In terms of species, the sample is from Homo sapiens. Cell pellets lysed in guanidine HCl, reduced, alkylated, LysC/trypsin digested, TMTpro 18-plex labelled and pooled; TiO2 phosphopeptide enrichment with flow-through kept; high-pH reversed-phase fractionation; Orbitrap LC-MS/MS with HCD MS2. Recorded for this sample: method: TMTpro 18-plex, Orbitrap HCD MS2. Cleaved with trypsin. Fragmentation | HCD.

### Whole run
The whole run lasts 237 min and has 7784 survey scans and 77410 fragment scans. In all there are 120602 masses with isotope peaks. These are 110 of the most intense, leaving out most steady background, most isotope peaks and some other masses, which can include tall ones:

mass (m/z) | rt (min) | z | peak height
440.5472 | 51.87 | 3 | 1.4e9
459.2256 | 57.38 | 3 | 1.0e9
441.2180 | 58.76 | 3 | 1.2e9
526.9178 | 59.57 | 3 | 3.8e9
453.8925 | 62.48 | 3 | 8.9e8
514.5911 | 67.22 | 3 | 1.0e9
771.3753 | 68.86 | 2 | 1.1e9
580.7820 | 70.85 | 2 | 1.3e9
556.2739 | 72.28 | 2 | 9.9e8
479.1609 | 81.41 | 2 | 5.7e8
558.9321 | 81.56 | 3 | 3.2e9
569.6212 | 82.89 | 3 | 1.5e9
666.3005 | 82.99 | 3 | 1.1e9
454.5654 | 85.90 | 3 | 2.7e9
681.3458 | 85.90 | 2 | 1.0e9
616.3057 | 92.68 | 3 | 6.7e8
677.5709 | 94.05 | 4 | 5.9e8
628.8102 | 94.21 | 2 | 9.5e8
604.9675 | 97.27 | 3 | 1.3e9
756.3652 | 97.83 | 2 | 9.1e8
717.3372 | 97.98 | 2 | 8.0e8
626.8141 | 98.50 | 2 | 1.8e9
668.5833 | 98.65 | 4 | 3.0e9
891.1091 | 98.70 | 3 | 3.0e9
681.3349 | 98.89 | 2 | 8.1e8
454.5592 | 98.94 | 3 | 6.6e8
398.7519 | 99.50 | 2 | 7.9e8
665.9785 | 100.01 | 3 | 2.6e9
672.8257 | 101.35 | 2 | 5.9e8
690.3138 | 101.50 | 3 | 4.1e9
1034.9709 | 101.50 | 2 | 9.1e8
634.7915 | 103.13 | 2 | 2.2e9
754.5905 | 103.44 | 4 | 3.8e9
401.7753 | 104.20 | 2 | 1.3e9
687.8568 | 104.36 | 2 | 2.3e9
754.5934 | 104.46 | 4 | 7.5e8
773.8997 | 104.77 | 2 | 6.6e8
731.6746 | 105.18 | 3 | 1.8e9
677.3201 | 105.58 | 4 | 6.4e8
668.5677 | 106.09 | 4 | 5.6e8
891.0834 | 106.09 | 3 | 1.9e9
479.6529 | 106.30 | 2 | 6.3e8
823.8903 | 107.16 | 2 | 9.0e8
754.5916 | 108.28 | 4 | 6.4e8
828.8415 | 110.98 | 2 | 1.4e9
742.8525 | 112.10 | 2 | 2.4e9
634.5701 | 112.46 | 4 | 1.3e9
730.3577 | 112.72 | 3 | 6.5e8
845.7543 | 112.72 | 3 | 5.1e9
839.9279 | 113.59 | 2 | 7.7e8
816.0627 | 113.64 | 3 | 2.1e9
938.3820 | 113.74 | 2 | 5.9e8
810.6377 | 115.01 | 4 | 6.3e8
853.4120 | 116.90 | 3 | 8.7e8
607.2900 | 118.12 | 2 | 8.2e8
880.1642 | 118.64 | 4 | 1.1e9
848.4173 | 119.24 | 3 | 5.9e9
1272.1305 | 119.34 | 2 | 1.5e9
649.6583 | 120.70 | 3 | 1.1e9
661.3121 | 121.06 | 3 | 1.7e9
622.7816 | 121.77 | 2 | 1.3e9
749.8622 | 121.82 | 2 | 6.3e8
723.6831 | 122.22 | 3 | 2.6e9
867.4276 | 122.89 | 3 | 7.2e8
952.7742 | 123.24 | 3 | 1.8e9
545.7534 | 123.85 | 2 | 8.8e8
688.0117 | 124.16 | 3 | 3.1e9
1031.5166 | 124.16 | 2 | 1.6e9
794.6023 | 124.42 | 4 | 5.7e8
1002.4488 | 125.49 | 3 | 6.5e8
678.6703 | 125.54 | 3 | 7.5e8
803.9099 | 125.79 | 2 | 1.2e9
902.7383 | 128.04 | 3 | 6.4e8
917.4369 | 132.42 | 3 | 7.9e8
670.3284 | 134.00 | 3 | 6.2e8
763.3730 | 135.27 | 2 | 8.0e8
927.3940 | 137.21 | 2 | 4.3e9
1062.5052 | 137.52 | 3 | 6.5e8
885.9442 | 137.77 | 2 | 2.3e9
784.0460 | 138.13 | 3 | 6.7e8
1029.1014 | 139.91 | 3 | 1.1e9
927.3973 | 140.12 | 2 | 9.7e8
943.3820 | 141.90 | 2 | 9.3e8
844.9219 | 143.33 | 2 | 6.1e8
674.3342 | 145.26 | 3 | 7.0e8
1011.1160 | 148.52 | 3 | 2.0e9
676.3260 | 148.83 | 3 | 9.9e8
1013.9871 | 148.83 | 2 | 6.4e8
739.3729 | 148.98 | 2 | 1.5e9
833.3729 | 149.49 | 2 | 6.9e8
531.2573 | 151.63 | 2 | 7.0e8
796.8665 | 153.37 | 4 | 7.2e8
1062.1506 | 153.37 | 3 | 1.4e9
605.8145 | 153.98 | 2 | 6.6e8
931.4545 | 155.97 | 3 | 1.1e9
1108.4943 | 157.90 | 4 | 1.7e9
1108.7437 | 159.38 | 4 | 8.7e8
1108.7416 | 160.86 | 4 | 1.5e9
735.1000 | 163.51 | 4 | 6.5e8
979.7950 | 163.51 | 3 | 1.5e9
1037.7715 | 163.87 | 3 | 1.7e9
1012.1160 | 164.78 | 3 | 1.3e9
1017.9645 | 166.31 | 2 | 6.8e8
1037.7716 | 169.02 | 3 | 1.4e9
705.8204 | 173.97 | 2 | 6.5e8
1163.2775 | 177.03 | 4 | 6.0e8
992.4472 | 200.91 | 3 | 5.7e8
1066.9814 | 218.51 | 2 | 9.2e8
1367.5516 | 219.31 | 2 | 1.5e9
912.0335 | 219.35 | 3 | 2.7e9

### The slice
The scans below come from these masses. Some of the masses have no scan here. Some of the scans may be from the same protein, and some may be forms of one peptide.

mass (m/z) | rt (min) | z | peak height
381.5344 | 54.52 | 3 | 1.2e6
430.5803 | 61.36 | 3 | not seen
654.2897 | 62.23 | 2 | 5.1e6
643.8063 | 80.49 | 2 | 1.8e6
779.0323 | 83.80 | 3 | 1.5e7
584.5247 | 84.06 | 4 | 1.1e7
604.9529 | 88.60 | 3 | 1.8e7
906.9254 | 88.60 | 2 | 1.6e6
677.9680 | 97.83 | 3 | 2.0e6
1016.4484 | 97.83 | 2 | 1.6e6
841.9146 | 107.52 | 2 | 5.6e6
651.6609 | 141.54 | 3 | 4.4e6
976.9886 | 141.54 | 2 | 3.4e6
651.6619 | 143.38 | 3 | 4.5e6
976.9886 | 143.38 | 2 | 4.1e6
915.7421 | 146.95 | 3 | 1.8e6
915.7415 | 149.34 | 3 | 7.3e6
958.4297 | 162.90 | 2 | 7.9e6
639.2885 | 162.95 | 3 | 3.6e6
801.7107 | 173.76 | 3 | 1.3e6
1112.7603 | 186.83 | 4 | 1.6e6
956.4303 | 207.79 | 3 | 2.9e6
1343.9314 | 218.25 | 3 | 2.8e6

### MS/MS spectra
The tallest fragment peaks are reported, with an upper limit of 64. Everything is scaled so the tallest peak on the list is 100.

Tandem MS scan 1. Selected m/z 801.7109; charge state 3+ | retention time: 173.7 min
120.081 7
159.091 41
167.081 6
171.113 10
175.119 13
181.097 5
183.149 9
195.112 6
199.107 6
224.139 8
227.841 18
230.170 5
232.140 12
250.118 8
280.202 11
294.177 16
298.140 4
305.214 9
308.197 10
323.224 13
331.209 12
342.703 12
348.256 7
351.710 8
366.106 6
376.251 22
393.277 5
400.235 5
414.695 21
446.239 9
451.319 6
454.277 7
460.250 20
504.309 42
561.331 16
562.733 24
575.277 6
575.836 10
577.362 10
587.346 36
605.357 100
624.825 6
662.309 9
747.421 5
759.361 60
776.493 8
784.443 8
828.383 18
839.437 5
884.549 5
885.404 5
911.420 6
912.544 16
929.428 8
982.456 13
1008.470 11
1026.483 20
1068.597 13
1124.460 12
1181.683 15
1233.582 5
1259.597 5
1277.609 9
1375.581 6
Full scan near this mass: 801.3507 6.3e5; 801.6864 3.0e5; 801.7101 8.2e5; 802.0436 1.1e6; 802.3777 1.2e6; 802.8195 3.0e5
Matched peaks: 175.119 y1 +R; 232.140 y2 +G; 331.209 y3 +V; 460.250 y4 +E; 575.277 y5 +D; 662.309 y6 +S; 759.361 y7 +P; 1124.460 y10 +PTS[Phospho]; 562.733 y10 2+; 376.251 b1 +[TMTpro]-A; 504.309 b2 +Q; 605.357 b3 +T; 912.544 b6 +PPI; 828.383 y8-H3PO4; 414.695 y8-H3PO4 2+; 929.428 y9-H3PO4; 1026.483 y10-H3PO4; 587.346 b3-H2O; 1068.597 b8-H3PO4; 1181.683 b9-H3PO4; 348.256 a1; 577.362 a3; 884.549 a6; 171.113 TP-CO internal; 181.097 TP-H2O internal; 195.112 PP internal; 199.107 TP internal; 308.197 PPI internal; 366.106 PTS[Phospho] internal; 305.214 cleaved tag
Hits:
* [TMTpro]-AQTPPISS[Phospho]LPTS[Phospho]PSDEVGR, 60%
* [TMTpro]-AQTPPIS[Phospho]SLPTS[Phospho]PSDEVGR, 40%
From: Probable E3 ubiquitin-protein ligase HERC1 (HERC1, Q15751)

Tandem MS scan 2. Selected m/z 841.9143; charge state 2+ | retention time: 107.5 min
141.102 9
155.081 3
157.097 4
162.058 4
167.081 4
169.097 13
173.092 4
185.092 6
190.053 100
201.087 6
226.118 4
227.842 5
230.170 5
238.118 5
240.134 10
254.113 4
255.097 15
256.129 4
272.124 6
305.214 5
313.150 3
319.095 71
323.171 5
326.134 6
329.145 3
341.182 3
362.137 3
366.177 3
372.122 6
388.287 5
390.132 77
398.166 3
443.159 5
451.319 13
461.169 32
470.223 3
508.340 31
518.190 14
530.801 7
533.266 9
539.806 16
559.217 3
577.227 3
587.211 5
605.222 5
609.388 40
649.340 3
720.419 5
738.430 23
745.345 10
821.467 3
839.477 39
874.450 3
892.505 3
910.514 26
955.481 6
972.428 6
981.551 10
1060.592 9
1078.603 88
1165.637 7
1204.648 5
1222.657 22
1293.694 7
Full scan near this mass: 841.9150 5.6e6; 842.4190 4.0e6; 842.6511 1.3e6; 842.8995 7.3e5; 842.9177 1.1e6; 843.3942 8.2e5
Matched peaks: 451.319 y1 +K[TMTpro]; 508.340 y2 +G; 609.388 y3 +T; 738.430 y4 +E; 839.477 y5 +T; 910.514 y6 +A; 981.551 y7 +A; 1078.603 y8 +P; 539.806 y8 2+; 1165.637 y9 +S; 1222.657 y10 +G; 1293.694 y11 +A; 190.053 b1 +[Acetyl]-M[Oxidation]; 319.095 b2 +E; 390.132 b3 +A; 461.169 b4 +A; 518.190 b5 +G; 605.222 b6 +S; 720.419 y4-H2O; 821.467 y5-H2O; 892.505 y6-H2O; 1060.592 y8-H2O; 530.801 y8-H2O 2+; 1204.648 y10-H2O; 255.097 b2-CH4SO; 326.134 b3-CH4SO; 372.122 b3-H2O; 443.159 b4-H2O; 587.211 b6-H2O; 162.058 a1; 362.137 a3; 577.227 a6; 141.102 PA-CO internal; 155.081 AT-H2O internal; 157.097 SP-CO internal; 167.081 SP-H2O internal; 169.097 PA internal; 173.092 AT internal; 185.092 SP internal; 201.087 EA internal; 238.118 SPA-H2O internal; 240.134 PAA internal; 254.113 EAA-H2O internal; 256.129 SPA internal; 272.124 EAA internal; 313.150 AGSP internal; 329.145 EAAG internal; 341.182 PAAT internal; 470.223 PAATE internal; 305.214 cleaved tag
Hits:
* [Acetyl]-M[Oxidation]EAAGSPAATETGK[TMTpro], 99%
From: Partner of Y14 and mago (PYM1, Q9BRP8)

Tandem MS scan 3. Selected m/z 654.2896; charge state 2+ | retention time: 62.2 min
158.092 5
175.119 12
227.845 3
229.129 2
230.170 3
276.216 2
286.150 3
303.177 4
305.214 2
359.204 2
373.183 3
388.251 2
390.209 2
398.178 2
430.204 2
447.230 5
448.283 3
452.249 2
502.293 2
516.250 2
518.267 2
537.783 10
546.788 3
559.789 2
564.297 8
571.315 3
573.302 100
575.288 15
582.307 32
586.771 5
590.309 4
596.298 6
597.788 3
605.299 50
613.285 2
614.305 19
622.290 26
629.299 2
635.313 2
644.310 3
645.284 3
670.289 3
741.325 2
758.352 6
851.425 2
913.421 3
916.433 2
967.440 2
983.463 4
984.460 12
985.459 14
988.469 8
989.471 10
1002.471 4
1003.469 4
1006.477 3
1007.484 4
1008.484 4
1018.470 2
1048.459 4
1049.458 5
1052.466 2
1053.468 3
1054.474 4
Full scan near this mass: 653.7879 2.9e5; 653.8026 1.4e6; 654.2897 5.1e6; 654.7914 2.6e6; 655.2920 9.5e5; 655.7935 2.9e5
Matched peaks: 175.119 y1 +R; 303.177 y3 +GA; 390.209 y4 +S; 447.230 y5 +G; 518.267 y6 +A; 575.288 y7 +G; 452.249 b1 +[TMTpro]-M[Oxidation]; 158.092 y1-NH3; 229.129 y2-NH3; 286.150 y3-NH3; 373.183 y4-NH3; 430.204 y5-NH3; 644.310 y8-H3PO4; 758.352 y9-H3PO4; 502.293 b2-CH4SO; 635.313 b3-H3PO4; 605.299 precursor-H3PO4 2+; 622.290 precursor-CH4SO 2+; 645.284 precursor-H2O 2+; 305.214 cleaved tag
Hits:
* [TMTpro]-M[Oxidation]NS[Phospho]GAGSGAR, 99%
From: Probable E3 ubiquitin-protein ligase HERC1 (HERC1, Q15751)

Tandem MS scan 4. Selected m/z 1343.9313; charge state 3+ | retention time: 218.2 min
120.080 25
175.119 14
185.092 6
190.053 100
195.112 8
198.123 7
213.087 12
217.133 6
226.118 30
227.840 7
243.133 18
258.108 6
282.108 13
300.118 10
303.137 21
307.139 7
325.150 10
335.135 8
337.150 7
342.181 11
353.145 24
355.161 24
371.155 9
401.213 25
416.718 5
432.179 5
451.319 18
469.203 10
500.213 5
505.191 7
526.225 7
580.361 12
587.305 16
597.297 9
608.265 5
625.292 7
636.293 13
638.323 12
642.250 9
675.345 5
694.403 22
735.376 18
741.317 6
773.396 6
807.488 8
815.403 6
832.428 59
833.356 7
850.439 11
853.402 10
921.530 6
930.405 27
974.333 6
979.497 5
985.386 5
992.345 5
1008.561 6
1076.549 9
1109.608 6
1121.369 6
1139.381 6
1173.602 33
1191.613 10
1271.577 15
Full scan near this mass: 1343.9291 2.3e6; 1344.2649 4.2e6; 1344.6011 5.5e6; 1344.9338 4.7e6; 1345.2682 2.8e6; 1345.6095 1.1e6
Matched peaks: 175.119 y1 +R; 401.213 y3 +PE; 833.356 y7; 930.405 y8 +P; 1271.577 y11 +PPF; 636.293 y11 2+; 190.053 b1 +[Acetyl]-M[Oxidation]; 303.137 b2 +L; 432.179 b3 +E; 638.323 y6-H3PO4; 735.376 y7-H3PO4; 832.428 y8-H3PO4; 416.718 y8-H3PO4 2+; 979.497 y9-H3PO4; 1076.549 y10-H3PO4; 1173.602 y11-H3PO4; 587.305 y11-H3PO4 2+; 185.092 PD-CO internal; 195.112 PP internal; 198.123 PQ-CO internal; 213.087 PD internal; 226.118 PQ internal; 243.133 LE internal; 258.108 QE internal; 337.150 EPQ-H2O internal; 342.181 FPP internal; 355.161 EPQ internal; 469.203 PQEN internal; 505.191 PDYE internal; 526.225 PQENG internal; 625.292 PQENGV internal; 642.250 PDYEH internal; 741.317 PDYEHV internal; 120.080 immonium F
Hits:
* [Acetyl]-M[Oxidation]LEPQENGVIDLPDYEHVEDETFPPFPPPAS[Phospho]PER, 90%
From: TIMELESS-interacting protein (TIPIN, Q9BVW5)

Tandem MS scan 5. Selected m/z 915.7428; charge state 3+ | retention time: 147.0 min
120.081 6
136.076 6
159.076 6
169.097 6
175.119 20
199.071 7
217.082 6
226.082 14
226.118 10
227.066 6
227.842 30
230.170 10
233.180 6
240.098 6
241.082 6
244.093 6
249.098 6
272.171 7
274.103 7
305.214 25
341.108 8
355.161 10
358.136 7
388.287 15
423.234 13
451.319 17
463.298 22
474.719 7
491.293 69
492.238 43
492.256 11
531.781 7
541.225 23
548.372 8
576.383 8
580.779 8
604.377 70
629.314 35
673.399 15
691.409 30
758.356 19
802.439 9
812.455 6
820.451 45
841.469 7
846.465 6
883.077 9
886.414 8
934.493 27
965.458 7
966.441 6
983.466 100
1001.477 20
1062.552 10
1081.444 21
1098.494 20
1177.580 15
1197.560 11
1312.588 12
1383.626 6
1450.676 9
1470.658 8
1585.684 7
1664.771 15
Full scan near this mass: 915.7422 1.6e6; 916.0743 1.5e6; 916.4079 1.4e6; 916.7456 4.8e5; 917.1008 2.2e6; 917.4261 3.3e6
Matched peaks: 175.119 y1 +R; 423.234 y3 +FT; 1081.444 y8; 541.225 y8 2+; 491.293 b1 +[TMTpro]-W; 604.377 b2 +I; 691.409 b3 +S; 820.451 b4 +E; 934.493 b5 +N; 1062.552 b6 +Q; 1177.580 b7 +D; 1450.676 b10 +SAD; 1664.771 b12 +VD; 492.256 y4-H3PO4; 629.314 y5-H3PO4; 758.356 y6-H3PO4; 886.414 y7-H3PO4; 983.466 y8-H3PO4; 492.238 y8-H3PO4 2+; 1098.494 y9-H3PO4; 1197.560 y10-H3PO4; 1312.588 y11-H3PO4; 1383.626 y12-H3PO4; 1470.658 y13-H3PO4; 1585.684 y14-H3PO4; 673.399 b3-H2O; 802.439 b4-H2O; 463.298 a1; 576.383 a2; 883.077 precursor-H3PO4 3+; 159.076 SA internal; 199.071 SE-H2O internal; 217.082 SE internal; 226.082 EN-H2O internal; 226.118 PQ internal; 244.093 EN internal; 274.103 DSA internal; 355.161 PQE internal; 358.136 NQD internal; 120.081 immonium F; 305.214 cleaved tag
Hits:
* [TMTpro]-WISENQDSADVDPQEHS[Phospho]FTR, 98%
From: Probable E3 ubiquitin-protein ligase HERC1 (HERC1, Q15751)

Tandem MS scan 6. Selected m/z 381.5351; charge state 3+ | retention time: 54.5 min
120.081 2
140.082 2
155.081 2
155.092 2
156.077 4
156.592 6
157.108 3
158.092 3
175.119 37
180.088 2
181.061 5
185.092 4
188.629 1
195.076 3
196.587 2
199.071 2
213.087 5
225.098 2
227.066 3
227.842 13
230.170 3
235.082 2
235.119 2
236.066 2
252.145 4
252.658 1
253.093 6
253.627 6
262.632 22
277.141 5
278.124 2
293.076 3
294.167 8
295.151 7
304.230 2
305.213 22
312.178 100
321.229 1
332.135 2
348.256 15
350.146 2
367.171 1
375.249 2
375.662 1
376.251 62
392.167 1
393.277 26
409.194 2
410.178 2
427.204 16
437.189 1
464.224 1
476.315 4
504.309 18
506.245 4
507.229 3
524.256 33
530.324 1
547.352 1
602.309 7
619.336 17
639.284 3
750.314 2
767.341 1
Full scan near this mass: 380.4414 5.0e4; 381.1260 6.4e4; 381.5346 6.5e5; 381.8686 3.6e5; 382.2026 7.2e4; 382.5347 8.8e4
Matched peaks: 175.119 y1 +R; 312.178 y2 +H; 156.592 y2 2+; 427.204 y3 +D; 524.256 y4 +P; 262.632 y4 2+; 639.284 y5 +D; 767.341 y6 +Q; 376.251 b1 +[TMTpro]-A; 504.309 b2 +Q; 619.336 b3 +D; 157.108 y1-H2O; 158.092 y1-NH3; 294.167 y2-H2O; 295.151 y2-NH3; 409.194 y3-H2O; 410.178 y3-NH3; 506.245 y4-H2O; 507.229 y4-NH3; 253.627 y4-H2O 2+; 750.314 y6-NH3; 375.662 y6-NH3 2+; 602.309 b3-NH3; 348.256 a1; 476.315 a2; 185.092 DP-CO internal; 213.087 DP internal; 225.098 DH-CO internal; 253.093 DH internal; 350.146 PDH internal; 305.213 cleaved tag
Hits:
* [TMTpro]-AQDPDHR, 99%
From: Ceramide transfer protein (CERT1, Q9Y5P4)

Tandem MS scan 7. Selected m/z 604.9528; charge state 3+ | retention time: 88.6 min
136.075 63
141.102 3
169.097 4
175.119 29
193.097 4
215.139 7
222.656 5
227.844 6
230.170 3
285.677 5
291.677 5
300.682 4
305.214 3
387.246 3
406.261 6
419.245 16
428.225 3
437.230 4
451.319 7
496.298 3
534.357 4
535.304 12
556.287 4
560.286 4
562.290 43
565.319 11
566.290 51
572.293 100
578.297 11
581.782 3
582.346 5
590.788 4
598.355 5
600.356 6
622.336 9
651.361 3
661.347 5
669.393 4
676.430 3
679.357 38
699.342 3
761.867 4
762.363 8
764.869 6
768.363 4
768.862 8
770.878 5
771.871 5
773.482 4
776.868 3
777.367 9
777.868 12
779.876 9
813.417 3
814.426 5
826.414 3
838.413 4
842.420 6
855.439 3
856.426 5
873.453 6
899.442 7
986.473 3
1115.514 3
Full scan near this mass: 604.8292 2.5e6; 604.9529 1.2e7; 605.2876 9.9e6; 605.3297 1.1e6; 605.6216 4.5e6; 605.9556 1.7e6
Matched peaks: 175.119 y1 +R; 222.656 y3 2+ +LR; 406.261 b1 +[TMTpro]-T; 535.304 b2 +E; 622.336 b3 +S; 679.357 b4 +G; 842.420 b5 +Y; 899.442 b6 +G; 986.473 b7 +S; 1115.514 b8 +E; 600.356 y5-H3PO4; 300.682 y5-H3PO4 2+; 873.453 y8-H3PO4; 437.230 y8-H3PO4 2+; 590.788 y11-H3PO4 2+; 661.347 b4-H2O; 770.878 b12-H3PO4 2+; 651.361 a4; 814.426 a5; 572.293 precursor-H3PO4 3+; 136.075 immonium Y; 305.214 cleaved tag
Hits:
* [TMTpro]-TESGYGSESS[Phospho]LRR, 65%
* [TMTpro]-TESGYGSES[Phospho]SLRR, 35%
From: Ceramide transfer protein (CERT1, Q9Y5P4)

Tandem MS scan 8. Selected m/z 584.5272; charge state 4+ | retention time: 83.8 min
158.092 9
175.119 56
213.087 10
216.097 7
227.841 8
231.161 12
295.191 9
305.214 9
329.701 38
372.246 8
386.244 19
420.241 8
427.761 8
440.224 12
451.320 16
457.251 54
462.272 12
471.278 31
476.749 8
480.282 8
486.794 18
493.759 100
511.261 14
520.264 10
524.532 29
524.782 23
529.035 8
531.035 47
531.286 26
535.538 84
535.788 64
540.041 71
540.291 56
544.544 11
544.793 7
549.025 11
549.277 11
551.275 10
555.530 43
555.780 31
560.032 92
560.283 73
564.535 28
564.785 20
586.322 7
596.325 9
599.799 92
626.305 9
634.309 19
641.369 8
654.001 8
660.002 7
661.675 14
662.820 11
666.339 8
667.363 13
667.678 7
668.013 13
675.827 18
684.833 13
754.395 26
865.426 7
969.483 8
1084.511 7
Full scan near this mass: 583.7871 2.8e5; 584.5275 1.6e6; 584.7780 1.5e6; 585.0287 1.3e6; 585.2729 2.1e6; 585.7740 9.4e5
Matched peaks: 175.119 y1 +R; 457.251 y4 +PAN; 493.759 y9 2+; 551.275 y10 2+ +D; 599.799 y11 2+ +P; 231.161 b1 2+ +[TMTpro]-R; 295.191 b2 2+ +Q; 158.092 y1-NH3; 440.224 y4-NH3; 596.325 y5-NH3; 667.363 y6-NH3; 754.395 y7-NH3; 969.483 y9-NH3; 1084.511 y10-NH3; 634.309 y12-H3PO4 2+; 684.833 y13-H3PO4 2+; 329.701 b3-H3PO4 2+; 386.244 b4-H3PO4 2+; 476.749 b5-H2O 2+; 520.264 b6-H3PO4 2+; 626.305 b8-H3PO4 2+; 560.032 precursor-H3PO4 4+; 213.087 PD internal; 216.097 SQ internal; 305.214 cleaved tag; 560.283 precursor-H3PO4 4+ isotope
Hits:
* [TMTpro]-RQS[Phospho]LTS[Phospho]PDSQSARPANR, 90%
* [TMTpro]-RQS[Phospho]LT[Phospho]SPDSQSARPANR, 5%
From: Probable E3 ubiquitin-protein ligase HERC1 (HERC1, Q15751)

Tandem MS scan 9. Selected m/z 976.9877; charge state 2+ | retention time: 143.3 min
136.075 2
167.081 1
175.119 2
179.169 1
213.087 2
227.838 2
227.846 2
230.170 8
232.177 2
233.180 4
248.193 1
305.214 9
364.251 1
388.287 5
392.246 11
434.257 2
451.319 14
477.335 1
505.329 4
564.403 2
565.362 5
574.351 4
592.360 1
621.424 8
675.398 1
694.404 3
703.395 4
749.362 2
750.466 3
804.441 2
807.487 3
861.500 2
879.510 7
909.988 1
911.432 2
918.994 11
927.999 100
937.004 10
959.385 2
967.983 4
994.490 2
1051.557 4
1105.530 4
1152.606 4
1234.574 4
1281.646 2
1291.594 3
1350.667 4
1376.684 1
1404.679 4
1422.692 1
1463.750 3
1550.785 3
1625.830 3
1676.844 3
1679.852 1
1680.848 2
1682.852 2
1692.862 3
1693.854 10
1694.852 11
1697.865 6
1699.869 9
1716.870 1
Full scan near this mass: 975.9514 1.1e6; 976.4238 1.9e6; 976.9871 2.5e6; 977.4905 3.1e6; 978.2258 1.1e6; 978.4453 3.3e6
Matched peaks: 451.319 y1 +K[TMTpro]; 564.403 y2 +L; 621.424 y3 +G; 750.466 y4 +E; 879.510 y5 +E; 1051.557 y7 +GD; 1152.606 y8 +T; 1281.646 y9 +E; 392.246 b1 +[TMTpro]-S; 505.329 b2 +I; 861.500 y5-H2O; 1350.667 y10-H3PO4; 1463.750 y11-H3PO4; 574.351 b3-H3PO4; 703.395 b4-H3PO4; 804.441 b5-H3PO4; 1105.530 b8-H3PO4; 1234.574 b9-H3PO4; 1291.594 b10-H3PO4; 1404.679 b11-H3PO4; 364.251 a1; 477.335 a2; 927.999 precursor-H3PO4 2+; 967.983 precursor-H2O 2+; 305.214 cleaved tag
Hits:
* [TMTpro]-SIS[Phospho]ETGDEEGLK[TMTpro], 98%
From: Bromodomain and PHD finger-containing protein 3 (BRPF3, Q9ULD4)

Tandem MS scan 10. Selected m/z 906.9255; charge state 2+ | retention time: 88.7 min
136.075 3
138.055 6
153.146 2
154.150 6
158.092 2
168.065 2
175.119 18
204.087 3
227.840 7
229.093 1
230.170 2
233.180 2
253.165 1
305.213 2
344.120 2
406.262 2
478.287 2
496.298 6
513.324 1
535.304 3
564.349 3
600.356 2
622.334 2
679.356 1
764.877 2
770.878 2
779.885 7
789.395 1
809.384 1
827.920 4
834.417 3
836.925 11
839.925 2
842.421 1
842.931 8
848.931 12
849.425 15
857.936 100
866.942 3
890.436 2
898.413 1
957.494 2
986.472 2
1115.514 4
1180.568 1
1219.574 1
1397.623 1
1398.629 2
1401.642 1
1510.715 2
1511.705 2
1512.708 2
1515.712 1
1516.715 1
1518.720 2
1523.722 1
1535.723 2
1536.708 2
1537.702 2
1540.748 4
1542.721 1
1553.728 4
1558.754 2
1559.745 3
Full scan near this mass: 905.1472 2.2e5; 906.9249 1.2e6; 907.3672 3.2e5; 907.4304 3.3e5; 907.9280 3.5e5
Matched peaks: 175.119 y1 +R; 406.262 b1 +[TMTpro]-T; 535.304 b2 +E; 622.334 b3 +S; 679.356 b4 +G; 842.421 b5 +Y; 986.472 b7 +GS; 1115.514 b8 +E; 158.092 y1-NH3; 513.324 y4-H3PO4; 600.356 y5-H3PO4; 1180.568 y11-H3PO4; 1540.748 b12-H3PO4; 770.878 b12-H3PO4 2+; 857.936 precursor-H3PO4 2+; 898.413 precursor-NH3 2+; 136.075 immonium Y; 305.213 cleaved tag
Hits:
* [TMTpro]-TESGYGSESS[Phospho]LRR, 80%
* [TMTpro]-TESGYGSES[Phospho]SLRR, 20%
From: Ceramide transfer protein (CERT1, Q9Y5P4)

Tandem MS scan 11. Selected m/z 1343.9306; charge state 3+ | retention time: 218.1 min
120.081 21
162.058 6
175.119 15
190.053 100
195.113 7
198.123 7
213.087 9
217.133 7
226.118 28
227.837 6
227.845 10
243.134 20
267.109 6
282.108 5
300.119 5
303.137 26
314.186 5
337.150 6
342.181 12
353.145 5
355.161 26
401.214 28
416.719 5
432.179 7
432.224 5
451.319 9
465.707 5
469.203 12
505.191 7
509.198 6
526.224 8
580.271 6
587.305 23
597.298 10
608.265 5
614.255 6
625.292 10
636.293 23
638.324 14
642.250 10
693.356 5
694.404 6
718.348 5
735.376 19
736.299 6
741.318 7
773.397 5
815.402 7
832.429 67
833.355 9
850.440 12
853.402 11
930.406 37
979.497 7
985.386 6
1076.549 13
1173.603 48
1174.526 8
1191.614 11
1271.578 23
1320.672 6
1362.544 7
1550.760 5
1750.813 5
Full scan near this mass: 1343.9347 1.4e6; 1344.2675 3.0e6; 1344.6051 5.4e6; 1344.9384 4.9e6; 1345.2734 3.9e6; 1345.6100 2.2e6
The same precursor as scan 4 and at about the same time. The peaks in common include that scan's b2, b3, y1, y3, y7, y8, y11 and y11 2+.
Matched peaks: 175.119 y1 +R; 401.214 y3 +PE; 736.299 y6 +PAS[Phospho]; 833.355 y7 +P; 930.406 y8 +P; 465.707 y8 2+; 1174.526 y10 +PF; 1271.578 y11 +P; 636.293 y11 2+; 190.053 b1 +[Acetyl]-M[Oxidation]; 303.137 b2 +L; 432.179 b3 +E; 638.324 y6-H3PO4; 735.376 y7-H3PO4; 832.429 y8-H3PO4; 416.719 y8-H3PO4 2+; 979.497 y9-H3PO4; 1076.549 y10-H3PO4; 1173.603 y11-H3PO4; 587.305 y11-H3PO4 2+; 1320.672 y12-H3PO4; 1550.760 y14-H3PO4; 1750.813 y31-H3PO4 2+; 162.058 a1; 195.113 PP internal; 198.123 PQ-CO internal; 213.087 PD internal; 226.118 PQ internal; 243.134 LE internal; 267.109 EH internal; 337.150 EPQ-H2O internal; 342.181 FPP internal; 355.161 EPQ internal; 469.203 PQEN internal; 505.191 PDYE internal; 526.224 PQENG internal; 625.292 PQENGV internal; 642.250 PDYEH internal; 741.318 PDYEHV internal; 120.081 immonium F
Hits:
* [Acetyl]-M[Oxidation]LEPQENGVIDLPDYEHVEDETFPPFPPPAS[Phospho]PER, 90%
From: TIMELESS-interacting protein (TIPIN, Q9BVW5)

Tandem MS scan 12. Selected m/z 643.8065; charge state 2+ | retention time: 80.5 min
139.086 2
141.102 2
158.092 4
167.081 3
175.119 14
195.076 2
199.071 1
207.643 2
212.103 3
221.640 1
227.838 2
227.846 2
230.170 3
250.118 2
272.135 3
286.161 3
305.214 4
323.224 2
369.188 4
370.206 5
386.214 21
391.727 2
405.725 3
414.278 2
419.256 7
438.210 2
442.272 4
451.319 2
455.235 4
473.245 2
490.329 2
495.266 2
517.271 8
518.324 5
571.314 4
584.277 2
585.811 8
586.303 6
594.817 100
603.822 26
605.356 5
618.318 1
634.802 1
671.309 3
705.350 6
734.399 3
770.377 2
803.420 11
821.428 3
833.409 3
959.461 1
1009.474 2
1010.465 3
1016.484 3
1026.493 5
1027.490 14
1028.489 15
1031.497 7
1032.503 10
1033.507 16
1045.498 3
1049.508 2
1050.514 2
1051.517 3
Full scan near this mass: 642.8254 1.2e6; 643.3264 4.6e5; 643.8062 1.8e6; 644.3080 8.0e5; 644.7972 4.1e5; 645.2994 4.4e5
Matched peaks: 175.119 y1 +R; 386.214 y3 +PN; 419.256 b1 +[TMTpro]-N; 518.324 b2 +V; 605.356 b3 +S; 734.399 b4 +E; 158.092 y1-NH3; 272.135 y2-NH3; 369.188 y3-NH3; 455.235 y4-H3PO4; 584.277 y5-H3PO4; 671.309 y6-H3PO4; 770.377 y7-H3PO4; 803.420 b5-H3PO4; 490.329 a2; 594.817 precursor-H3PO4 2+; 634.802 precursor-H2O 2+; 212.103 PN internal; 305.214 cleaved tag
Hits:
* [TMTpro]-NVSES[Phospho]PNR, 99%
From: Peptidyl-prolyl cis-trans isomerase G (PPIG, Q13427)

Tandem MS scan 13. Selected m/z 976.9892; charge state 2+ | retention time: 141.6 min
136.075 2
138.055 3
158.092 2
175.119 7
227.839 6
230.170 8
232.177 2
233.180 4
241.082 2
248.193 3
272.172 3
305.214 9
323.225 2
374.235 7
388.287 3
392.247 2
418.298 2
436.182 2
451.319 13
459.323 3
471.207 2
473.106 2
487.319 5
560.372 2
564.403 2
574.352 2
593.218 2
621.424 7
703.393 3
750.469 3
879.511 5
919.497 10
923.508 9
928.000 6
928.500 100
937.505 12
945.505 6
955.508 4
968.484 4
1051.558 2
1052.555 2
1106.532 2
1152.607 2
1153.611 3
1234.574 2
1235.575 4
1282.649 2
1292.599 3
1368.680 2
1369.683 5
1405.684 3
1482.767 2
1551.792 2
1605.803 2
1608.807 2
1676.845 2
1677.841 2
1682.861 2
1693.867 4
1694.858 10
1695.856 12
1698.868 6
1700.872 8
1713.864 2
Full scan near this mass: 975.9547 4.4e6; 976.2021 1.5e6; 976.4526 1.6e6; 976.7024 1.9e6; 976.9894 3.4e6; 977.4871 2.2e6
Same precursor as scan 9, but 2 min earlier. A modification may sit on another residue here, which would move the fragments between the two sites. The peaks in common include scan 9's y1, y2, y3, y4, y5, y7 and y8.
Matched peaks: 451.319 y1 +K[TMTpro]; 564.403 y2 +L; 621.424 y3 +G; 750.469 y4 +E; 879.511 y5 +E; 1051.558 y7 +GD; 1152.607 y8 +T; 1368.680 y10 +SE; 487.319 b2-H3PO4; 574.352 b3-H3PO4; 703.393 b4-H3PO4; 1234.574 b9-H3PO4; 928.000 precursor-H3PO4 2+; 968.484 precursor-NH3 2+; 305.214 cleaved tag
Hits:
* [TMTpro]-S[Phospho]ISETGDEEGLK[TMTpro], 90%
* [TMTpro]-SIS[Phospho]ETGDEEGLK[TMTpro], 5%
From: Bromodomain and PHD finger-containing protein 3 (BRPF3, Q9ULD4)

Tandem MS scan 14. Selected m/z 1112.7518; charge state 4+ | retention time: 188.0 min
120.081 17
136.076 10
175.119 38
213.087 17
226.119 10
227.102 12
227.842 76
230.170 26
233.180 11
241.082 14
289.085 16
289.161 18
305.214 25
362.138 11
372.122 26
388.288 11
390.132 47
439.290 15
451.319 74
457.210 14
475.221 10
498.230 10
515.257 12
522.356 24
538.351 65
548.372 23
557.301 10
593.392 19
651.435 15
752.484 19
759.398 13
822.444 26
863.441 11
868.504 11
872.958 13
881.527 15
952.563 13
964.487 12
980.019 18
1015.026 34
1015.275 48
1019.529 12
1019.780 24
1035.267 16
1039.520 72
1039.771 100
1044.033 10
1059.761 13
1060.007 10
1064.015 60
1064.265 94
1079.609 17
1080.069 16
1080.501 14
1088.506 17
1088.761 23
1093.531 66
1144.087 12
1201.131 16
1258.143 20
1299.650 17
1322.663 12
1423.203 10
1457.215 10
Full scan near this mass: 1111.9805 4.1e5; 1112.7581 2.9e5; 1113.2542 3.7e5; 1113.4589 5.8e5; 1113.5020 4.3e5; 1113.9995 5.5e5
Matched peaks: 175.119 y1 +R; 289.161 y2 +N; 515.257 y4 +PE; 822.444 y7 +PPI; 980.019 y17 2+; 1144.087 y20 2+ +EAQ; 498.230 y4-NH3; 439.290 b3-H3PO4 2+; 305.214 cleaved tag
Hits:
* [TMTpro]-K[TMTpro]S[Phospho]AS[Phospho]S[Phospho]ES[Phospho]EAENLEAQPQSTVRPEEIPPIPENR, 80%
From: Peptidyl-prolyl cis-trans isomerase G (PPIG, Q13427), if the peptide is right

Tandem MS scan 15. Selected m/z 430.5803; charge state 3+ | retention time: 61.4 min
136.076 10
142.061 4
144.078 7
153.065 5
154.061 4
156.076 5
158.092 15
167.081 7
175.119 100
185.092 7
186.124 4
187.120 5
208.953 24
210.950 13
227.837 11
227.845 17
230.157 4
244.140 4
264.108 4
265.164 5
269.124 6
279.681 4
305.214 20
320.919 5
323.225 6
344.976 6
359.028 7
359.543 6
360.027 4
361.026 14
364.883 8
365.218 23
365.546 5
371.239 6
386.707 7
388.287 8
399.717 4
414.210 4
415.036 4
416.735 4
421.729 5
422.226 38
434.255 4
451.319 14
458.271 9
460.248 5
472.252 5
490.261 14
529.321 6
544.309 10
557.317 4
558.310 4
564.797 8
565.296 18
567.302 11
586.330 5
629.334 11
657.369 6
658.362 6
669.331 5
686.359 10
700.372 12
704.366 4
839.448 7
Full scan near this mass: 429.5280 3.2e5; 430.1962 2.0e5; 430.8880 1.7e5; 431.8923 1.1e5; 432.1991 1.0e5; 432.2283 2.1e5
Matched peaks: 175.119 y1 +R; 371.239 y3 +PV; 186.124 y3 2+; 458.271 y4 +S; 434.255 b1 +[TMTpro]-E; 416.735 b4 2+ +NQR; 460.248 b5 2+ +S; 558.310 b7 2+ +PV; 158.092 y1-NH3; 839.448 y7-NH3; 305.214 cleaved tag
Hits:
* [TMTpro]-ENQRSPVR, 35%
From: Peptidyl-prolyl cis-trans isomerase G (PPIG, Q13427), if the peptide is right

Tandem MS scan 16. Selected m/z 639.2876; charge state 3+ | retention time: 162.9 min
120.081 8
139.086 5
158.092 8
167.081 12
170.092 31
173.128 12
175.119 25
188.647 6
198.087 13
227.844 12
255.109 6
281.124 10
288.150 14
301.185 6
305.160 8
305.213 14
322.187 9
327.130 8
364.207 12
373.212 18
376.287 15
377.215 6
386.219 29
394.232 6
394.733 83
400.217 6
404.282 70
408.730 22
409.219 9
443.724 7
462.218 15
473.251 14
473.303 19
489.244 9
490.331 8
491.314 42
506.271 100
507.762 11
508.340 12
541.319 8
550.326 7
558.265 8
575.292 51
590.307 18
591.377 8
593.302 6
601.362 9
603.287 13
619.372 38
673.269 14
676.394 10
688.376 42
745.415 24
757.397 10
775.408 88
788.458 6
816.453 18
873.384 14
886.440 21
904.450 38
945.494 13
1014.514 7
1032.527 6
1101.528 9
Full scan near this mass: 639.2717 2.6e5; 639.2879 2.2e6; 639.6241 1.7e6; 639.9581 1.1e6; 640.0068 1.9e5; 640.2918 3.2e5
Matched peaks: 175.119 y1 +R; 322.187 y2 +F; 409.219 y3 +S; 506.271 y4 +P; 673.269 y5 +S[Phospho]; 873.384 y7 +SL; 404.282 b1 +[TMTpro]-V; 491.314 b2 +S; 619.372 b3 +Q; 676.394 b4 +G; 158.092 y1-NH3; 305.160 y2-NH3; 489.244 y4-NH3; 575.292 y5-H3PO4; 288.150 y5-H3PO4 2+; 688.376 y6-H3PO4; 775.408 y7-H3PO4; 904.450 y8-H3PO4; 473.303 b2-H2O; 601.362 b3-H2O; 745.415 b5-H3PO4; 816.453 b6-H3PO4; 945.494 b7-H3PO4; 1032.527 b8-H3PO4; 376.287 a1; 591.377 a3; 120.081 immonium F; 305.213 cleaved tag
Hits:
* [TMTpro]-VSQGS[Phospho]AESLS[Phospho]PSFR, 99%
From: Inactive tyrosine-protein kinase PRAG1 (PRAG1, Q86YV5)

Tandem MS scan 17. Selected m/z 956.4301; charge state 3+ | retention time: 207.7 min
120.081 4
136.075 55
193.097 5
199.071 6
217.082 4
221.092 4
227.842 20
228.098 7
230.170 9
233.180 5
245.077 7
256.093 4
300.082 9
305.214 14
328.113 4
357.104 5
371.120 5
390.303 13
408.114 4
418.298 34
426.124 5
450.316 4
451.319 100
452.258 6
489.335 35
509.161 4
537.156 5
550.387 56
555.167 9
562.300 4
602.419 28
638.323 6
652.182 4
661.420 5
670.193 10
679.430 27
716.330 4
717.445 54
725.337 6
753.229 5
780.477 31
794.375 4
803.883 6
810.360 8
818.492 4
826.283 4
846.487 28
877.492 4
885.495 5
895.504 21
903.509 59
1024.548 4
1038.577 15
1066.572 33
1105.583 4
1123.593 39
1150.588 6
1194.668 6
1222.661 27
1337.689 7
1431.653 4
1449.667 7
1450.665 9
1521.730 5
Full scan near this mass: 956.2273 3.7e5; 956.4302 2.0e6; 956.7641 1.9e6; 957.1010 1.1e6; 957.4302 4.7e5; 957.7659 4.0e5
Matched peaks: 451.319 y1 +K[TMTpro]; 550.387 y2 +V; 679.430 y3 +E; 780.477 y4 +T; 895.504 y5 +D; 1024.548 y6 +E; 418.298 b1 +[TMTpro]-L; 489.335 b2 +A; 602.419 b3 +L; 717.445 b4 +D; 846.487 b5 +E; 903.509 b6 +G; 1066.572 b7 +Y; 1123.593 b8 +G; 1222.661 b9 +V; 1337.689 b10 +D; 661.420 y3-H2O; 877.492 y5-H2O; 1150.588 y8-H3PO4; 885.495 b6-H2O; 1105.583 b8-H2O; 1521.730 b12-H3PO4; 390.303 a1; 818.492 a5; 1038.577 a7; 1194.668 a9; 193.097 GY-CO internal; 199.071 DT-H2O internal; 217.082 DT internal; 221.092 GY internal; 245.077 DE internal; 136.075 immonium Y; 305.214 cleaved tag
Hits:
* [TMTpro]-LALDEGYGVDS[Phospho]DGS[Phospho]EDTEVK[TMTpro], 99%
From: Myelin transcription factor 1 (MYT1, Q01538)

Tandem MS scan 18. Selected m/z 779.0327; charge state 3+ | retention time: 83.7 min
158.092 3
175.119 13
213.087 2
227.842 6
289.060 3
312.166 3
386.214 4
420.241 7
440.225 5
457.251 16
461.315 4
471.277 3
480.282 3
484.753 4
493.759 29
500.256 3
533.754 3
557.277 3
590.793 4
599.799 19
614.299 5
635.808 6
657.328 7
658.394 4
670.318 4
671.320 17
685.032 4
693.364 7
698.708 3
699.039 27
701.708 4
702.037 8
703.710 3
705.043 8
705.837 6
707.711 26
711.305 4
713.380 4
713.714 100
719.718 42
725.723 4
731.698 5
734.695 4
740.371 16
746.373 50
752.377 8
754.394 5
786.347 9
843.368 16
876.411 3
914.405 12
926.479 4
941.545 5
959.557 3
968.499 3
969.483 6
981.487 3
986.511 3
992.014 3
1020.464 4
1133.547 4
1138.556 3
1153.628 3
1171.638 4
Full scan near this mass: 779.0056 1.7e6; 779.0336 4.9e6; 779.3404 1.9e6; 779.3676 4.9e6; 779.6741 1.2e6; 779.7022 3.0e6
Matched peaks: 175.119 y1 +R; 457.251 y4 +PAN; 386.214 y7 2+ +SAR; 986.511 y9 +SQ; 493.759 y9 2+; 599.799 y11 2+ +PD; 461.315 b1 +[TMTpro]-R; 158.092 y1-NH3; 440.225 y4-NH3; 754.394 y7-NH3; 968.499 y9-H2O; 969.483 y9-NH3; 484.753 y9-H2O 2+; 590.793 y11-H2O 2+; 658.394 b3-H3PO4; 746.373 precursor-H3PO4 3+
Hits:
* [TMTpro]-RQS[Phospho]LTS[Phospho]PDSQSARPANR, 35%
* [TMTpro]-RQSLTS[Phospho]PDS[Phospho]QSARPANR, 25%
* [TMTpro]-RQSLT[Phospho]S[Phospho]PDSQSARPANR, 10%
* [TMTpro]-RQS[Phospho]LTSPDS[Phospho]QSARPANR, 10%
From: Probable E3 ubiquitin-protein ligase HERC1 (HERC1, Q15751)

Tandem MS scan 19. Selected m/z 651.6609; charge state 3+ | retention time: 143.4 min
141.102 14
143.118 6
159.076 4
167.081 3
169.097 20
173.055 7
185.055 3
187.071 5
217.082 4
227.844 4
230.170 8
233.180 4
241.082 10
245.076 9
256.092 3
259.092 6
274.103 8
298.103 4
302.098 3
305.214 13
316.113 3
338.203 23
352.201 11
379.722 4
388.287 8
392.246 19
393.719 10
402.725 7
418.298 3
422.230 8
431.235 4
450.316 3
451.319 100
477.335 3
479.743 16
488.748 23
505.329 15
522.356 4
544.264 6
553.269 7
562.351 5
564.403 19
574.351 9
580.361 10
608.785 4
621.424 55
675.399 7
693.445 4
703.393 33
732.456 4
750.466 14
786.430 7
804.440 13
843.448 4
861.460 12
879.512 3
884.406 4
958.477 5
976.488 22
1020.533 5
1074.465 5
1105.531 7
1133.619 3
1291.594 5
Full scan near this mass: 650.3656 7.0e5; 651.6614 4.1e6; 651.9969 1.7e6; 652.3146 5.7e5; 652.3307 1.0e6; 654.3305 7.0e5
The same neutral mass as scan 9, in a different charge state and at about the same time. The peaks in common include scan 9's b1, b2, y1, y2, y3, y4 and y5.
Matched peaks: 451.319 y1 +K[TMTpro]; 564.403 y2 +L; 621.424 y3 +G; 750.466 y4 +E; 879.512 y5 +E; 392.246 b1 +[TMTpro]-S; 505.329 b2 +I; 1074.465 b7; 732.456 y4-H2O; 574.351 b3-H3PO4; 703.393 b4-H3PO4; 804.440 b5-H3PO4; 884.406 b5-H2O; 861.460 b6-H3PO4; 976.488 b7-H3PO4; 1105.531 b8-H3PO4; 1291.594 b10-H3PO4; 477.335 a2; 159.076 TG internal; 173.055 GD internal; 187.071 EG internal; 217.082 DE-CO internal; 241.082 EE-H2O internal; 245.076 DE internal; 256.092 TGD-H2O internal; 259.092 EE internal; 274.103 TGD internal; 298.103 EEG-H2O internal; 302.098 GDE internal; 316.113 EEG internal; 305.214 cleaved tag
Hits:
* [TMTpro]-SIS[Phospho]ETGDEEGLK[TMTpro], 99%
From: Bromodomain and PHD finger-containing protein 3 (BRPF3, Q9ULD4)

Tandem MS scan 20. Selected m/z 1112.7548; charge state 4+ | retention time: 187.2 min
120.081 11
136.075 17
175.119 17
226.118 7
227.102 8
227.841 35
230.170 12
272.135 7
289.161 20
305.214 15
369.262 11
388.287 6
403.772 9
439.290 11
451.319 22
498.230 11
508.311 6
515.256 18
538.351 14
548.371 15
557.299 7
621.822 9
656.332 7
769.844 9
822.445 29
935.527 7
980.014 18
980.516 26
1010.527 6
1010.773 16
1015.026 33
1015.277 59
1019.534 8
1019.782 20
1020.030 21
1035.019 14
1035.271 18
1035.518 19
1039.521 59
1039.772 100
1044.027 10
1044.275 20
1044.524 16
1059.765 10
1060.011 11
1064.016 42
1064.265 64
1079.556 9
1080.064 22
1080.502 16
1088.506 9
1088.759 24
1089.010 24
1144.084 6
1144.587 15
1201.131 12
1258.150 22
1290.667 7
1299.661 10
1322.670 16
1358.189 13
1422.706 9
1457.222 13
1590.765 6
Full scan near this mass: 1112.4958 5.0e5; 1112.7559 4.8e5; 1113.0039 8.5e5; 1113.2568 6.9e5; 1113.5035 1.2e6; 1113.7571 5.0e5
Matched peaks: 175.119 y1 +R; 289.161 y2 +N; 515.256 y4 +PE; 822.445 y7 +PPI; 935.527 y8 +I; 1290.667 y11 +PEE; 980.014 y17 2+; 1079.556 y19 2+ +AQ; 1144.084 y20 2+ +E; 369.262 b1 2+ +[TMTpro]-K[TMTpro]; 272.135 y2-NH3; 498.230 y4-NH3; 403.772 b2-H3PO4 2+; 439.290 b3-H3PO4 2+; 305.214 cleaved tag; 980.516 y17 2+ isotope; 1080.064 y19 2+ isotope; 1144.587 y20 2+ isotope
Hits:
* [TMTpro]-K[TMTpro]S[Phospho]AS[Phospho]S[Phospho]ES[Phospho]EAENLEAQPQSTVRPEEIPPIPENR, 90%
From: Peptidyl-prolyl cis-trans isomerase G (PPIG, Q13427)

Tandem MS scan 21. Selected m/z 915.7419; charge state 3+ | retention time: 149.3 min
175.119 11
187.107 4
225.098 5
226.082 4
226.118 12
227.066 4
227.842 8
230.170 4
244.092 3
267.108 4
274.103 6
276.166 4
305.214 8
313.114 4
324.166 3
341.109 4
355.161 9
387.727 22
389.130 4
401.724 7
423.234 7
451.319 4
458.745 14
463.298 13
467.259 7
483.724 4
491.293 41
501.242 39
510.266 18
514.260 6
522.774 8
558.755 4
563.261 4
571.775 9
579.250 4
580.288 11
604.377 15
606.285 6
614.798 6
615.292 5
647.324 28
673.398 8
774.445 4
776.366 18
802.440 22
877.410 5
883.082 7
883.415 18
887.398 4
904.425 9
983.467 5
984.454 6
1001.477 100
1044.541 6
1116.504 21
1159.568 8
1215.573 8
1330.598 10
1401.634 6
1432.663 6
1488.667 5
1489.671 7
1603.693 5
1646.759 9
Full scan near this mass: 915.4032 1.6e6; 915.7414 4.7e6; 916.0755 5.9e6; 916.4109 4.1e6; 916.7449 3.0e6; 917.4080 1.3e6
The same precursor as scan 5, but 2 min later. A modification may sit on another residue here, which would move the fragments between the two sites. Recurring here: that scan's b1, b2, y1 and y3.
Matched peaks: 175.119 y1 +R; 276.166 y2 +T; 423.234 y3 +F; 510.266 y4 +S; 647.324 y5 +H; 324.166 y5 2+; 776.366 y6 +E; 904.425 y7 +Q; 1001.477 y8 +P; 501.242 y8 2+; 1116.504 y9 +D; 558.755 y9 2+; 1215.573 y10 +V; 1330.598 y11 +D; 1401.634 y12 +A; 1488.667 y13 +S; 1603.693 y14 +D; 491.293 b1 +[TMTpro]-W; 604.377 b2 +I; 887.398 y7-NH3; 983.467 y8-H2O; 984.454 y8-NH3; 673.398 b3-H3PO4; 802.440 b4-H3PO4; 1044.541 b6-H3PO4; 1159.568 b7-H3PO4; 1432.663 b10-H3PO4; 1646.759 b12-H3PO4; 463.298 a1; 883.082 precursor-H3PO4 3+; 225.098 HS internal; 226.082 EN-H2O internal; 226.118 PQ internal; 244.092 EN internal; 267.108 EH internal; 274.103 DSA internal; 355.161 PQE internal; 389.130 DSAD internal; 579.250 PQEHS internal; 305.214 cleaved tag; 883.415 precursor-H3PO4 3+ isotope; 1489.671 y13 isotope
Hits:
* [TMTpro]-WIS[Phospho]ENQDSADVDPQEHSFTR, 99%
From: Probable E3 ubiquitin-protein ligase HERC1 (HERC1, Q15751)

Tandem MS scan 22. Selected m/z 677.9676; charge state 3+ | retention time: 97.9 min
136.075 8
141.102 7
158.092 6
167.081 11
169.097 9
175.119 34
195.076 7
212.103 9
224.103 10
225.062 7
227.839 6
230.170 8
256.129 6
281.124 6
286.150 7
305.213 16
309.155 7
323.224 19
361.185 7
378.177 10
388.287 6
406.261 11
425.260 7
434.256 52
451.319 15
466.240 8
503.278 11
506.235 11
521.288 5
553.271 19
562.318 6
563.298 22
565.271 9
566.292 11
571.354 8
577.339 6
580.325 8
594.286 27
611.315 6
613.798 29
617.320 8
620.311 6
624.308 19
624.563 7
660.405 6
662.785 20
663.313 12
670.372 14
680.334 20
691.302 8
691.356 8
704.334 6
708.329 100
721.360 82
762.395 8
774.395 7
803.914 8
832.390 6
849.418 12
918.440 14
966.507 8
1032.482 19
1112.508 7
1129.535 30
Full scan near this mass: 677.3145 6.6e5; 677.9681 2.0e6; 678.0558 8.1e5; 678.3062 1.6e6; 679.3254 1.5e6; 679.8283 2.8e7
Matched peaks: 175.119 y1 +R; 466.240 y3 +YQ; 553.271 y4 +S; 624.308 y5 +A; 721.360 y6 +P; 361.185 y6 2+; 849.418 y7 +Q; 662.785 y11 2+; 434.256 b1 +[TMTpro]-E; 594.286 b2 +C[Carbamidomethyl]; 708.329 b3 +N; 158.092 y1-NH3; 286.150 y2-NH3; 704.334 y6-NH3; 832.390 y7-NH3; 918.440 y8-H3PO4; 1032.482 y9-H3PO4; 1129.535 y10-H3PO4; 565.271 y10-H3PO4 2+; 613.798 y11-H3PO4 2+; 691.302 b3-NH3; 406.261 a1; 566.292 a2; 680.334 a3; 141.102 PA-CO internal; 169.097 PA internal; 212.103 NP internal; 256.129 PAS internal; 309.155 NPP internal; 136.075 immonium Y; 305.213 cleaved tag
Hits:
* [TMTpro]-EC[Carbamidomethyl]NPPNS[Phospho]QPASYQR, 99%
From: Peptidyl-prolyl cis-trans isomerase G (PPIG, Q13427)

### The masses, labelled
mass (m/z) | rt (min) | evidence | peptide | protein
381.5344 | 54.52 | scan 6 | [TMTpro]-AQDPDHR | CERT1
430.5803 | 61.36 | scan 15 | [TMTpro]-ENQRSPVR (only a guess) | PPIG, if the peptide is right
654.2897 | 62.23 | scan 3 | [TMTpro]-M[Oxidation]NS[Phospho]GAGSGAR | HERC1
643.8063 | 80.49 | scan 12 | [TMTpro]-NVSES[Phospho]PNR | PPIG
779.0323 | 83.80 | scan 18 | [TMTpro]-RQS[Phospho]LTS[Phospho]PDSQSARPANR (site uncertain) | HERC1
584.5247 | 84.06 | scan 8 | [TMTpro]-RQS[Phospho]LTS[Phospho]PDSQSARPANR (site uncertain) | HERC1
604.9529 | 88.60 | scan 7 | [TMTpro]-TESGYGSESS[Phospho]LRR (site uncertain) | CERT1
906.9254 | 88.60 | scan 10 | [TMTpro]-TESGYGSESS[Phospho]LRR (site uncertain) | CERT1
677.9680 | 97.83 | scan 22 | [TMTpro]-EC[Carbamidomethyl]NPPNS[Phospho]QPASYQR | PPIG
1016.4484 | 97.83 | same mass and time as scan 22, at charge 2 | [TMTpro]-EC[Carbamidomethyl]NPPNS[Phospho]QPASYQR | PPIG
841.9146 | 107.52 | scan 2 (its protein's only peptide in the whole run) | [Acetyl]-M[Oxidation]EAAGSPAATETGK[TMTpro] | PYM1 (rests on one peptide)
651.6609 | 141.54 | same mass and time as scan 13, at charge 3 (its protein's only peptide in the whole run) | [TMTpro]-S[Phospho]ISETGDEEGLK[TMTpro] (site uncertain) | BRPF3 (rests on one peptide)
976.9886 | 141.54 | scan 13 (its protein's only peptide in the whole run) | [TMTpro]-S[Phospho]ISETGDEEGLK[TMTpro] (site uncertain) | BRPF3 (rests on one peptide)
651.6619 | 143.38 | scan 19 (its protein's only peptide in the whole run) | [TMTpro]-SIS[Phospho]ETGDEEGLK[TMTpro] | BRPF3 (rests on one peptide)
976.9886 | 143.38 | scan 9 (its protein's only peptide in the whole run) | [TMTpro]-SIS[Phospho]ETGDEEGLK[TMTpro] | BRPF3 (rests on one peptide)
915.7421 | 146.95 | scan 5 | [TMTpro]-WISENQDSADVDPQEHS[Phospho]FTR | HERC1
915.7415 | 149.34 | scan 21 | [TMTpro]-WIS[Phospho]ENQDSADVDPQEHSFTR | HERC1
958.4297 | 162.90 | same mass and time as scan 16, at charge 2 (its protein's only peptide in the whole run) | [TMTpro]-VSQGS[Phospho]AESLS[Phospho]PSFR | PRAG1 (rests on one peptide)
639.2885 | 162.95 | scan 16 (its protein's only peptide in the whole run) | [TMTpro]-VSQGS[Phospho]AESLS[Phospho]PSFR | PRAG1 (rests on one peptide)
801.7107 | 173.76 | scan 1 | [TMTpro]-AQTPPISS[Phospho]LPTS[Phospho]PSDEVGR (site uncertain) | HERC1
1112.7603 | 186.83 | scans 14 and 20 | [TMTpro]-K[TMTpro]S[Phospho]AS[Phospho]S[Phospho]ES[Phospho]EAENLEAQPQSTVRPEEIPPIPENR | PPIG
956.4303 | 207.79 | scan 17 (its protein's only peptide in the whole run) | [TMTpro]-LALDEGYGVDS[Phospho]DGS[Phospho]EDTEVK[TMTpro] | MYT1 (rests on one peptide)
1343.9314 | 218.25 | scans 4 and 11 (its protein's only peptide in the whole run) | [Acetyl]-M[Oxidation]LEPQENGVIDLPDYEHVEDETFPPFPPPAS[Phospho]PER | TIPIN (rests on one peptide)

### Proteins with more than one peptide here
- Scans 1, 3, 5, 8, 18 and 21: 4 peptides of Probable E3 ubiquitin-protein ligase HERC1 (HERC1, Q15751). These scans cover residues 1326-1345, 1404-1413 and 2699-2734 of its 4861 residues.
- Scans 6, 7 and 10: 2 peptides of Ceramide transfer protein (CERT1, Q9Y5P4). These scans cover residues 99-105 and 117-129 of its 624 residues.
- Scans 12, 20 and 22: 3 peptides of Peptidyl-prolyl cis-trans isomerase G (PPIG, Q13427). These scans cover residues 253-284, 309-322 and 411-418 of its 754 residues. Scans 14 and 15 may belong here too.